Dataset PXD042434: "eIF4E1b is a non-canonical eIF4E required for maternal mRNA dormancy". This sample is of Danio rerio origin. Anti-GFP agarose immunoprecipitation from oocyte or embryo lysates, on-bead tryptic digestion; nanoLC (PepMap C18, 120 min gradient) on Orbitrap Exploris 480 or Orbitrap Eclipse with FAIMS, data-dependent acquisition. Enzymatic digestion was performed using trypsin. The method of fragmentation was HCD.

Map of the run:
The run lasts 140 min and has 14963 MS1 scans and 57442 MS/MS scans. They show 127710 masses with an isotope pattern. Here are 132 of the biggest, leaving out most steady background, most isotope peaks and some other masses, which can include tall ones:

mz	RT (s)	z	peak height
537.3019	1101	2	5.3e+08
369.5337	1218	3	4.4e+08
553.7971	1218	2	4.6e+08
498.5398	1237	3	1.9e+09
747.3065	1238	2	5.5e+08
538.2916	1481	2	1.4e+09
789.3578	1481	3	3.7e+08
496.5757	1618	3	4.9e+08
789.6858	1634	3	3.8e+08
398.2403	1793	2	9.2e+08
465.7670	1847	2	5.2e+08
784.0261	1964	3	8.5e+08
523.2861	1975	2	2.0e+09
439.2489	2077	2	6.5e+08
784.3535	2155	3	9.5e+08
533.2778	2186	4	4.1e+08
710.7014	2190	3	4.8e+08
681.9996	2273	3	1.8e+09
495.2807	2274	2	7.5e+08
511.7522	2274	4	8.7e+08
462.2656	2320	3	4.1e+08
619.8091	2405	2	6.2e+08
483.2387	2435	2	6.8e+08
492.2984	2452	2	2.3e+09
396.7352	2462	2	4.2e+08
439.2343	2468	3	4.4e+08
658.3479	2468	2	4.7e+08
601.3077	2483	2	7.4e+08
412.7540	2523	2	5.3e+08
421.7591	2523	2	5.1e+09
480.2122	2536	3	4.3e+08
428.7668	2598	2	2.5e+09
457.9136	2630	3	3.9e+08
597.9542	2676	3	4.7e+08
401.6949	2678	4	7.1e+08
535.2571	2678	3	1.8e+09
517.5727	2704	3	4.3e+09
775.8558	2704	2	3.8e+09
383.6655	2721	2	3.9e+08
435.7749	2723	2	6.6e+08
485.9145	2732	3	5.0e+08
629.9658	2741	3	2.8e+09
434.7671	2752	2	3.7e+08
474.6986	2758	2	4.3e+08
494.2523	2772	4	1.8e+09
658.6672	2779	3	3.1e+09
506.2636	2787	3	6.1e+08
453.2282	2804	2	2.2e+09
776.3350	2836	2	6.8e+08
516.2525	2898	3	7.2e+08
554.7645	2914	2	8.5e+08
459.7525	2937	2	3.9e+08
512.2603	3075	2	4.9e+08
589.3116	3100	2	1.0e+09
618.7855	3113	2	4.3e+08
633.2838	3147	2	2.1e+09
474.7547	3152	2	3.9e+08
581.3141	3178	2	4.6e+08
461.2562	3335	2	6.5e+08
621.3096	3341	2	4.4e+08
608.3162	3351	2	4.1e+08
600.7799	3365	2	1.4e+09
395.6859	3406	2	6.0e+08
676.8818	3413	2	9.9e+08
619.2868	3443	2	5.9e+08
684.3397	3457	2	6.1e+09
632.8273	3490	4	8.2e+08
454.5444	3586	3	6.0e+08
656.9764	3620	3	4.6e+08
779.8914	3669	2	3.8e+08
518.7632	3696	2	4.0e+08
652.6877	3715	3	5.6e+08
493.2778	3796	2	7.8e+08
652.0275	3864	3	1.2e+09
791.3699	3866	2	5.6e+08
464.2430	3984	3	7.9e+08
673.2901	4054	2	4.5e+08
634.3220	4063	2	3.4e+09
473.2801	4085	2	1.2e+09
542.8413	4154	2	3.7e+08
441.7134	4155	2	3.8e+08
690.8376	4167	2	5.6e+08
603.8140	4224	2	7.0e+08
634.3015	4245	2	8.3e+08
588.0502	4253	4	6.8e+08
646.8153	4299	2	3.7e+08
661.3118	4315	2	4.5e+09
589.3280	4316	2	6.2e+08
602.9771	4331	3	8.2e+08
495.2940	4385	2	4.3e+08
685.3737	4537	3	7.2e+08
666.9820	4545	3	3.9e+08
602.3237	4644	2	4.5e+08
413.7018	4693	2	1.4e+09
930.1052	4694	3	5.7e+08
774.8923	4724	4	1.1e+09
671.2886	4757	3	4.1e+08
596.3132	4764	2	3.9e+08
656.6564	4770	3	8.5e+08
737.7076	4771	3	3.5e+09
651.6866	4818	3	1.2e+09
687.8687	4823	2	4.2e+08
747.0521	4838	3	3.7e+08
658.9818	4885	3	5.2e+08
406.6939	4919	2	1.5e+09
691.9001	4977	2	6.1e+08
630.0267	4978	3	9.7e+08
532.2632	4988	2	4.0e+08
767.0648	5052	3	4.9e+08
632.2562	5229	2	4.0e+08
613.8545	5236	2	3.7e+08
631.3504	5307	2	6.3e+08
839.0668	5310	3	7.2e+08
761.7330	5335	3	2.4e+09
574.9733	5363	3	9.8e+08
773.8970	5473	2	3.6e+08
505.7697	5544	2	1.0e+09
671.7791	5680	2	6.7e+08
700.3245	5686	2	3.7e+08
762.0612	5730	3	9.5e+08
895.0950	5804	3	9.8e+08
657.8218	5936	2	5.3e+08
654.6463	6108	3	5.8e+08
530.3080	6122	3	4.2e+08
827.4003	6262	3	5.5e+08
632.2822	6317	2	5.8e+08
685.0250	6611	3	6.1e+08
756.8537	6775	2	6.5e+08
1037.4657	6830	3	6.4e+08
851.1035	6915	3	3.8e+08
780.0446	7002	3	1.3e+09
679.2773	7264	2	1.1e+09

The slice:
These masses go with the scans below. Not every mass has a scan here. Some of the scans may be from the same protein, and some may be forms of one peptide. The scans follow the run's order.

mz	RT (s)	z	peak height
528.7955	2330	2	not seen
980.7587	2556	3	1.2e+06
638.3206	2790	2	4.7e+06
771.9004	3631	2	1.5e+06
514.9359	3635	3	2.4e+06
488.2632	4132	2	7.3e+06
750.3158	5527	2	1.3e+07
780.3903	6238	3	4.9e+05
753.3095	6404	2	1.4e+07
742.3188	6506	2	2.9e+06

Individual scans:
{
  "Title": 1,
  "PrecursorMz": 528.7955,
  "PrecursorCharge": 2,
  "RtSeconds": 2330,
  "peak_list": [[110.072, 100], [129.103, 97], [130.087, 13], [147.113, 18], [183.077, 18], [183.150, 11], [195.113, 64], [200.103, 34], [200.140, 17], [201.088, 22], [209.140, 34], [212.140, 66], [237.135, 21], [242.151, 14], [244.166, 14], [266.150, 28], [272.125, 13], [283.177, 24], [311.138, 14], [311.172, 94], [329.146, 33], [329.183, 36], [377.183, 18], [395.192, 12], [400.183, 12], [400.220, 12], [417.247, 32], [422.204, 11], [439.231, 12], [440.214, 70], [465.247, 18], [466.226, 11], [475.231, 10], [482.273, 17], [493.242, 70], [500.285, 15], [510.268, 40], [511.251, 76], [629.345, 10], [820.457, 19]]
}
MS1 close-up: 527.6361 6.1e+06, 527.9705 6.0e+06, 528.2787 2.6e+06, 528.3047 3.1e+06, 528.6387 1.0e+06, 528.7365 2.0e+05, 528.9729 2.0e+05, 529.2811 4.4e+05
Leading candidate: HVTLTFNPK
Confidence: highly likely
Protein: BOS complex subunit NOMO1 (nomo, X1WEJ6)
Explained peaks: 110.072 is Imm-H; 129.103 is y1-H2O+; 209.140 is a2+; 237.135 is b2+; 820.457 is y7+; 147.113 is y1+; 244.166 is y2+; 130.087 is y1-NH3+

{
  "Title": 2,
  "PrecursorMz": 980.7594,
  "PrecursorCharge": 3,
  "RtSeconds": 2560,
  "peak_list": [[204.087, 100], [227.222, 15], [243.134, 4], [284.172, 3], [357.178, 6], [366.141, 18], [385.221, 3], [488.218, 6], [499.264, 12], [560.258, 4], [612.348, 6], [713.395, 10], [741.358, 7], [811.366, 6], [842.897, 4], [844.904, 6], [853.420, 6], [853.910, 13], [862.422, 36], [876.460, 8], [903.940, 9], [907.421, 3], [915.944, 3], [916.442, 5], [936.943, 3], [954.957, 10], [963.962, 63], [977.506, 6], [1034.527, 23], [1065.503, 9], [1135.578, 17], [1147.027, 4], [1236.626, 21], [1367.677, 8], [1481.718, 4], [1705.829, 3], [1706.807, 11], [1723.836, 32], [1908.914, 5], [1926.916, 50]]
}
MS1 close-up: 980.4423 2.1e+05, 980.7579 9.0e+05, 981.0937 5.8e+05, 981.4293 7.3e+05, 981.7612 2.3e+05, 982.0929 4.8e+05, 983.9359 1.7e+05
Leading candidate: LEN(HexNAc2Hex5)MTTGTYTINTHK
Confidence: highly likely
Protein: BOS complex subunit NOMO1 (nomo, X1WEJ6)
Explained peaks: 204.087 is HexNAc; 963.962 is Y1++; 1926.916 is Y1+; 862.422 is Y0++; 1723.836 is Y0+; 1034.527 is y9+; 1236.626 is y11+; 366.141 is HexHexNAc; 1135.578 is y10+; 499.264 is y4+; 713.395 is y6+; 1065.503 is Y2++; 876.460 is y7+; 1367.677 is y12+; 741.358 is y13++; 488.218 is b4+; 357.178 is b3+; 612.348 is y5+; 977.506 is y8+; 1481.718 is y13+; 243.134 is b2+; 385.221 is y3+; 284.172 is y2+

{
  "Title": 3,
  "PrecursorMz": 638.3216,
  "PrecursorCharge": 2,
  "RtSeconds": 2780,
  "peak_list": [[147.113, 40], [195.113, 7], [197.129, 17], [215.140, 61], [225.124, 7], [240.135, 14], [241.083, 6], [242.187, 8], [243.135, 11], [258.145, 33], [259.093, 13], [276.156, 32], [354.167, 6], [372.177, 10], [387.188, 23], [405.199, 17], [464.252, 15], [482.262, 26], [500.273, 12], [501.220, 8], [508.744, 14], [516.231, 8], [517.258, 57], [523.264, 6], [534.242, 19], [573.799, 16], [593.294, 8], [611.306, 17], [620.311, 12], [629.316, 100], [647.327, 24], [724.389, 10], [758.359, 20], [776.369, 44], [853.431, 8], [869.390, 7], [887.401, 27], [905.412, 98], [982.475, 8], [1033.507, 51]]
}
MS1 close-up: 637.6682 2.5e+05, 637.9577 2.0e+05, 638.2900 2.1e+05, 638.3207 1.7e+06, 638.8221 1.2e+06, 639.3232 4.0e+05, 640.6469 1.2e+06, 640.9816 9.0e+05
Leading candidate: ELKEELEEEK
Confidence: almost certain
Protein: Eukaryotic translation initiation factor 4E-binding protein 3-like (eif4ebp3l, Q98TT6)
Explained peaks: 629.316 is b5+; 905.412 is y7+; 215.140 is a2+; 517.258 is y8++; 1033.507 is y8+; 776.369 is y6+; 147.113 is y1+; 258.145 is y2-H2O+; 276.156 is y2+; 887.401 is y7-H2O+; 482.262 is b4-H2O+; 647.327 is y5+; 387.188 is y3-H2O+; 758.359 is y6-H2O+; 534.242 is y4+; 611.306 is b5-H2O+; 405.199 is y3+; 573.799 is y9++; 508.744 is y8-NH3++; 259.093 is int EE; 500.273 is b4+; 243.135 is b2+; 372.177 is int EEL; 724.389 is b6-H2O+; 501.220 is int EELE; 516.231 is y4-H2O+; 982.475 is b8-H2O+; 853.431 is b7-H2O+; 242.187 is int LK; 225.124 is b2-H2O+; 354.167 is int EEL-H2O; 241.083 is int EE-H2O

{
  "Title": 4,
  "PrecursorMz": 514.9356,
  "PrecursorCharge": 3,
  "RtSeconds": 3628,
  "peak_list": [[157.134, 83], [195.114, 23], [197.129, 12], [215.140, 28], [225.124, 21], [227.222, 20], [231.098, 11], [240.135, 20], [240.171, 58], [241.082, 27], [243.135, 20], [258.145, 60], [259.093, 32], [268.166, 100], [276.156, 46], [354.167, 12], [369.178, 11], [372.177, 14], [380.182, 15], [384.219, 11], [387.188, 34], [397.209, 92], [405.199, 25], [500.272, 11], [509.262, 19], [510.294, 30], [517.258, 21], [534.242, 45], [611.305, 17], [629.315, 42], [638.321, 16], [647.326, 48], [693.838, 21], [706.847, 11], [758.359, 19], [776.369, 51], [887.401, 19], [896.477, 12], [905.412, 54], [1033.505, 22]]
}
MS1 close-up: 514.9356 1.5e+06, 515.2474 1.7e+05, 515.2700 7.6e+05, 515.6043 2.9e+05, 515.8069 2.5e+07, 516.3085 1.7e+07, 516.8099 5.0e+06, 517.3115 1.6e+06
Against scan 3, this peptide measures about 267.16 Da heavier. Recurring here: that scan's y2+, y3+, y4+, y5+, y6+, y7+, y8+ and y8++. Moved by the same mass: that scan's b2+ to 510.294 (b4+ here), b5+ to 896.477 (b7+ here).
Leading candidate: (+26)-LQELKEELEEEK
Confidence: highly likely
Protein: Eukaryotic translation initiation factor 4E-binding protein 3-like (eif4ebp3l, Q98TT6)
Explained peaks: 268.166 is b2+; 397.209 is b3+; 258.145 is y2-H2O+; 240.171 is a2+; 905.412 is y7+; 776.369 is y6+; 647.326 is y5+; 276.156 is y2+; 534.242 is y4+; 629.315 is y5-H2O+; 387.188 is y3-H2O+; 259.093 is int EE; 510.294 is b4+; 215.140 is int EL-CO; 241.082 is int EE-H2O; 405.199 is y3+; 1033.505 is y8+; 693.838 is y11-NH3++; 517.258 is y8++; 225.124 is int EL-H2O; 243.135 is int EL; 509.262 is prec-NH3+++; 758.359 is y6-H2O+; 887.401 is y7-H2O+; 638.321 is y10++; 380.182 is b3-NH3+; 372.177 is int EEL; 896.477 is b7+; 354.167 is int EEL-H2O; 384.219 is b6++; 500.272 is int ELKE; 231.098 is int EE-CO

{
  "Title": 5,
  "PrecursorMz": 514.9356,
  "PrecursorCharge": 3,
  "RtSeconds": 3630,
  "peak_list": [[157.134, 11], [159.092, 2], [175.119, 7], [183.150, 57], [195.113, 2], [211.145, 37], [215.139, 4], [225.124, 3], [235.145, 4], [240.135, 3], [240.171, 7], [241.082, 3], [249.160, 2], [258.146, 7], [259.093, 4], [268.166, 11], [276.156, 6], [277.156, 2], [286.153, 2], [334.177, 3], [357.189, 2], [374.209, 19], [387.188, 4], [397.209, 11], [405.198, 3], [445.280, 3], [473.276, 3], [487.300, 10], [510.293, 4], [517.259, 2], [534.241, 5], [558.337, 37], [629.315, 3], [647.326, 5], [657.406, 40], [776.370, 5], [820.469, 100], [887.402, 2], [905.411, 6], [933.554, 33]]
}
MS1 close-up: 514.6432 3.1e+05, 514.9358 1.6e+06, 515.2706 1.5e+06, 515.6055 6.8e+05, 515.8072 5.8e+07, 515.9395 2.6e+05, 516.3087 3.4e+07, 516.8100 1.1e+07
Same precursor as scan 4 and at about the same time. Recurring here: that scan's b4+, y2+, y3+, y4+, y5+, y6+, y7+ and y8++.
Leading candidate: (+26)-LQELKEELEEEK
Confidence: highly likely
Protein: Eukaryotic translation initiation factor 4E-binding protein 3-like (eif4ebp3l, Q98TT6)
Explained peaks: 268.166 is b2+; 397.209 is b3+; 258.146 is y2-H2O+; 240.171 is a2+; 905.411 is y7+; 276.156 is y2+; 647.326 is y5+; 776.370 is y6+; 534.241 is y4+; 387.188 is y3-H2O+; 510.293 is b4+; 629.315 is y5-H2O+; 405.198 is y3+; 887.402 is y7-H2O+; 517.259 is y8++

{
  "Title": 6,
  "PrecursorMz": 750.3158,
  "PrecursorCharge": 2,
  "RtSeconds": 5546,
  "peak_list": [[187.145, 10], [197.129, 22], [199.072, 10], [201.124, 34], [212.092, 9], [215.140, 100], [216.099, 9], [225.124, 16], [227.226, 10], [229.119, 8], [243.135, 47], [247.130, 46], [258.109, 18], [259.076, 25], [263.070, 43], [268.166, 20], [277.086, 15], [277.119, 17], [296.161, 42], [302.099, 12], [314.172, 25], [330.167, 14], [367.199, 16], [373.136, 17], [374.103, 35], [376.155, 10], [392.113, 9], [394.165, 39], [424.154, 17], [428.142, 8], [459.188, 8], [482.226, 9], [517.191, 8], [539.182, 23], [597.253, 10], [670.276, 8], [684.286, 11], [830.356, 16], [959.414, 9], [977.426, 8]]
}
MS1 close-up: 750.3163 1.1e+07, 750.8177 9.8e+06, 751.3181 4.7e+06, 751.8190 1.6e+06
Leading candidate: ELAADDSQFEM(ox)DI
Confidence: almost certain
Protein: Eukaryotic translation initiation factor 4E-binding protein 3-like (eif4ebp3l, Q98TT6)
Explained peaks: 215.140 is a2+; 243.135 is b2+; 247.130 is y2+; 263.070 is int M(ox)D; 296.161 is b3-H2O+; 394.165 is y3+; 374.103 is int EM(ox)D-H2O; 314.172 is b3+; 259.076 is int EM(ox)-H2O; 539.182 is int FEM(ox)D; 258.109 is int AAD; 373.136 is int AADD; 424.154 is int FEM(ox); 277.119 is int FE; 225.124 is b2-H2O+; 367.199 is b4-H2O+; 830.356 is b8+; 277.086 is int EM(ox); 330.167 is y3-CH4SO+; 302.099 is int ADD; 684.286 is b7-H2O+; 376.155 is y3-H2O+; 597.253 is b6-H2O+; 216.099 is int SQ; 482.226 is b5-H2O+; 392.113 is int EM(ox)D; 959.414 is b9-H2O+; 229.119 is y2-H2O+; 977.426 is b9+; 670.276 is y5+

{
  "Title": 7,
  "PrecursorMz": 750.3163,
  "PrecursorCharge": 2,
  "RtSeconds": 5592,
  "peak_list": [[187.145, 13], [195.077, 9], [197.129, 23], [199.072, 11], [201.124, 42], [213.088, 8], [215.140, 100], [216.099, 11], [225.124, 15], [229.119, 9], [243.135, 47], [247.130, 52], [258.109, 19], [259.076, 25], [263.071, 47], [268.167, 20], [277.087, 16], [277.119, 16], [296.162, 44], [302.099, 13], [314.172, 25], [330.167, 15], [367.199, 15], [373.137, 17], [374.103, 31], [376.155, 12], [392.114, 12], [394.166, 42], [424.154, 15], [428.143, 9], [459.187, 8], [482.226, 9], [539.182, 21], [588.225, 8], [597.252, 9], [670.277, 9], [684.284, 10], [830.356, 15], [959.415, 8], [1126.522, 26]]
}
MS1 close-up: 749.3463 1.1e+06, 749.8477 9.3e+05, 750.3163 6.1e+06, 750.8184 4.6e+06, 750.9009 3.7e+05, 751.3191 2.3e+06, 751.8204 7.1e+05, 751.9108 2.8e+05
Same precursor as scan 6. Shared peaks include that scan's b2+, b3+, b8+, y2+, y3+ and y5+.
Leading candidate: ELAADDSQFEM(ox)DI
Confidence: highly likely
Protein: Eukaryotic translation initiation factor 4E-binding protein 3-like (eif4ebp3l, Q98TT6)
Explained peaks: 215.140 is a2+; 247.130 is y2+; 243.135 is b2+; 263.071 is int M(ox)D; 296.162 is b3-H2O+; 394.166 is y3+; 374.103 is int EM(ox)D-H2O; 259.076 is int EM(ox)-H2O; 314.172 is b3+; 539.182 is int FEM(ox)D; 258.109 is int AAD; 373.137 is int AADD; 277.087 is int EM(ox); 277.119 is int FE; 424.154 is int FEM(ox); 330.167 is y3-CH4SO+; 367.199 is b4-H2O+; 225.124 is b2-H2O+; 830.356 is b8+; 302.099 is int ADD; 376.155 is y3-H2O+; 392.114 is int EM(ox)D; 216.099 is int SQ; 684.284 is b7-H2O+; 482.226 is b5-H2O+; 597.252 is b6-H2O+; 229.119 is y2-H2O+; 670.277 is y5+; 959.415 is b9-H2O+

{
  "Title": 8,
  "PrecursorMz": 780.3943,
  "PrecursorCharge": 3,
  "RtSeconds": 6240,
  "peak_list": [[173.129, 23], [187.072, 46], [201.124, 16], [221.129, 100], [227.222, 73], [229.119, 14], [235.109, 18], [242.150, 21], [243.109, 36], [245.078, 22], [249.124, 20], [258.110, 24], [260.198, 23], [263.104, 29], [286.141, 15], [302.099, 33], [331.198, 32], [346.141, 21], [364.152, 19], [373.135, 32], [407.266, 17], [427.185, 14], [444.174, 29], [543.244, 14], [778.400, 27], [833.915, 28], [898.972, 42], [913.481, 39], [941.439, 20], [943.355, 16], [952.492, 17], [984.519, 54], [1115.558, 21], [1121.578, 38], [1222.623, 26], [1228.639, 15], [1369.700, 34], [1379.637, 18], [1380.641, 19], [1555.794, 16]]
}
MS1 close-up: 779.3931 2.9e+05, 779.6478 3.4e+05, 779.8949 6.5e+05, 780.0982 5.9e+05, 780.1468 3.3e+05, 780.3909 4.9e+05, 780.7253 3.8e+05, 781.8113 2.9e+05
Leading candidate: AGEDAVLQSVFTHAGGQYTFLK
Confidence: almost certain
Protein: BOS complex subunit NOMO1 (nomo, X1WEJ6)
Explained peaks: 221.129 is int FT-CO; 984.519 is y9+; 187.072 is int GE; 898.972 is y16++; 913.481 is y8+; 1121.578 is y10+; 243.109 is int GGQ; 1369.700 is y12+; 302.099 is int GED; 373.135 is b4+; 444.174 is b5+; 833.915 is y15-NH3++; 778.400 is y14++; 1222.623 is y11+; 258.110 is b3+; 260.198 is y2+; 245.078 is int ED; 242.150 is int LQ; 249.124 is int FT; 407.266 is y3+; 1555.794 is y14+; 286.141 is int DAV; 543.244 is b6+

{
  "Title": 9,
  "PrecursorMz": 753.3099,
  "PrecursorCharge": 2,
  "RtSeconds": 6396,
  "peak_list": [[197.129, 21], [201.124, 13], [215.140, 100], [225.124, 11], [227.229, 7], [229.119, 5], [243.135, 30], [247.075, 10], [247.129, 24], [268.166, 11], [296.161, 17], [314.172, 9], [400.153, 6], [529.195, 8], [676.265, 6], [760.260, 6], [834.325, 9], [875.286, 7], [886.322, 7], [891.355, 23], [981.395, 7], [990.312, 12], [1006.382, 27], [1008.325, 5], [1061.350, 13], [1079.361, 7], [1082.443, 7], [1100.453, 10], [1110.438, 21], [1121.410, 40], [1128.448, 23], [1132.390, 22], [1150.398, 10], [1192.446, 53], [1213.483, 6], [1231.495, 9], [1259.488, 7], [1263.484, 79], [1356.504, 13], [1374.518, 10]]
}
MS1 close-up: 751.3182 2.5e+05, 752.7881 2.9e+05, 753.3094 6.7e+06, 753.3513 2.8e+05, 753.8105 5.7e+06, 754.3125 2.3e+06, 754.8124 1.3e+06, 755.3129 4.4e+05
Against scan 7, the neutral mass is about 5.99 Da heavier. Shared peaks include that scan's b2+, b3+ and y2+. Shifted by that mass: that scan's y5+ to 676.265.
Leading candidate: ELAADDSQFEMDI plus a sodium ion in place of a proton (+21.982 Da), site not determined
Confidence: highly likely
Protein: Eukaryotic translation initiation factor 4E-binding protein 3-like (eif4ebp3l, Q98TT6)
Explained peaks: 215.140 is a2+; 1263.484 is y11+; 1192.446 is y10+; 1121.410 is y9+; 243.135 is b2+; 1006.382 is y8+; 247.129 is y2+; 891.355 is y7+; 1128.448 is b10+; 1110.438 is b10-H2O+; 296.161 is b3-H2O+; 1356.504 is b12-H2O+; 225.124 is b2-H2O+; 247.075 is int MD; 1374.518 is b12+; 1100.453 is a10+; 314.172 is b3+; 1231.495 is a11+; 529.195 is y4+; 1259.488 is b11+; 676.265 is y5+; 229.119 is y2-H2O+

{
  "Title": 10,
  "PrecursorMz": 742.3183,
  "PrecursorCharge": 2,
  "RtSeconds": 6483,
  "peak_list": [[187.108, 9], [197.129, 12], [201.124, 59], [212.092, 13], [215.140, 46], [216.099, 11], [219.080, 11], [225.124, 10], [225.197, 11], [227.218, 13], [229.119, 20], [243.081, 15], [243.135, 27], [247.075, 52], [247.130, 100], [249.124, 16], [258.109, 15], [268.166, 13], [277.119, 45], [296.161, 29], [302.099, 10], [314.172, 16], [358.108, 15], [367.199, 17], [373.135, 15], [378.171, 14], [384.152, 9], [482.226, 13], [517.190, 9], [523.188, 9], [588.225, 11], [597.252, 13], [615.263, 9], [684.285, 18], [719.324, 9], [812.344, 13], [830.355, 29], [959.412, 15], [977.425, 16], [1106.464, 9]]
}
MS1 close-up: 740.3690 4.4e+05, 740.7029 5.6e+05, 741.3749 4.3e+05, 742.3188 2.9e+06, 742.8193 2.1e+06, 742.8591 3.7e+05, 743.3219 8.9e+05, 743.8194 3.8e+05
Compared with scan 6, this peptide measures about 15.99 Da lighter. Recurring here: that scan's b2+, b3+, b8+, b9+ and y2+. Shifted by that mass: that scan's y3+ to 378.171.
Leading candidate: ELAADDSQFEMDI
Confidence: almost certain
Protein: Eukaryotic translation initiation factor 4E-binding protein 3-like (eif4ebp3l, Q98TT6)
Explained peaks: 247.130 is y2+; 247.075 is int MD; 215.140 is a2+; 277.119 is int FE; 296.161 is b3-H2O+; 830.355 is b8+; 243.135 is b2+; 229.119 is y2-H2O+; 684.285 is b7-H2O+; 367.199 is b4-H2O+; 314.172 is b3+; 977.425 is b9+; 249.124 is int FE-CO; 373.135 is int AADD; 959.412 is b9-H2O+; 258.109 is int AAD; 378.171 is y3+; 597.252 is b6-H2O+; 812.344 is b8-H2O+; 482.226 is b5-H2O+; 219.080 is int MD-CO; 216.099 is int SQ; 302.099 is int ADD; 225.124 is b2-H2O+; 615.263 is b6+; 523.188 is int FEMD; 1106.464 is b10+

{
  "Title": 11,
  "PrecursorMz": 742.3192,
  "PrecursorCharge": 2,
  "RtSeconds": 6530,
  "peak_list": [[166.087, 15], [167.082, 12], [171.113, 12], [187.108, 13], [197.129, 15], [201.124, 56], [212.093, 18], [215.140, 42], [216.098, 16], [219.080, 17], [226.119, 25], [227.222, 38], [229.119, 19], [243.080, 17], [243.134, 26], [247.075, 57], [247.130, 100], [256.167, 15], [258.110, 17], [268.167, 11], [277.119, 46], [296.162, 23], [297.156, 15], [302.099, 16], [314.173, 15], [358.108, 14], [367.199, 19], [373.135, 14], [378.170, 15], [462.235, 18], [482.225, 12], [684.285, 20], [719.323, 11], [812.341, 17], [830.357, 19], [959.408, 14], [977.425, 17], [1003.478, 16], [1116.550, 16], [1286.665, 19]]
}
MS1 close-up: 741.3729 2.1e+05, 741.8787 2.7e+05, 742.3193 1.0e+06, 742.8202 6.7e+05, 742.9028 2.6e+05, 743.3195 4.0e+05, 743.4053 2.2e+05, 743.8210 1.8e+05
The same precursor as scan 10. The peaks in common include that scan's b2+, b3+, b8+, b9+, y2+ and y3+.
Leading candidate: ELAADDSQFEMDI
Confidence: almost certain
Protein: Eukaryotic translation initiation factor 4E-binding protein 3-like (eif4ebp3l, Q98TT6)
Explained peaks: 247.130 is y2+; 215.140 is a2+; 243.134 is b2+; 296.162 is b3-H2O+; 684.285 is b7-H2O+; 229.119 is y2-H2O+; 830.357 is b8+; 367.199 is b4-H2O+; 977.425 is b9+; 258.110 is int AAD; 812.341 is b8-H2O+; 302.099 is int ADD; 378.170 is y3+; 314.173 is b3+; 959.408 is b9-H2O+; 373.135 is int AADD; 482.225 is b5-H2O+
Likely co-fragmented peptide: VVGILDILDEENR, charge 2, m/z 742.90; its peaks: 256.167 is b3+; 1003.478 is y8+; 1116.550 is y9+; 1286.665 is y11+

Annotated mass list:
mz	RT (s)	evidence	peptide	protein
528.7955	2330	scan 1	HVTLTFNPK	nomo
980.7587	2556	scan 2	LEN(HexNAc2Hex5)MTTGTYTINTHK	nomo
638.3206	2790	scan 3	ELKEELEEEK	eif4ebp3l
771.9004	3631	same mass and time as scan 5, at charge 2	(+26)-LQELKEELEEEK	eif4ebp3l
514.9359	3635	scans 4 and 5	(+26)-LQELKEELEEEK	eif4ebp3l
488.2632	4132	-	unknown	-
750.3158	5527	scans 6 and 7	ELAADDSQFEM(ox)DI	eif4ebp3l
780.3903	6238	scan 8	AGEDAVLQSVFTHAGGQYTFLK	nomo
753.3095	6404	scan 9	ELAADDSQFEMDI and a sodium ion in place of a proton (+21.982 Da), position not fixed by the fragments	eif4ebp3l
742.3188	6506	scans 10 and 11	ELAADDSQFEMDI	eif4ebp3l

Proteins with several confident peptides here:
- Scans 1, 2 and 8: 3 peptides of BOS complex subunit NOMO1 (nomo, X1WEJ6). These scans cover residues 145-166, 358-372 and 1126-1134 of its 1208 residues.
- Scans 3, 4, 5, 6, 7, 9, 10 and 11: 3 peptides of Eukaryotic translation initiation factor 4E-binding protein 3-like (eif4ebp3l, Q98TT6). These scans cover residues 88-112 of its 112 residues.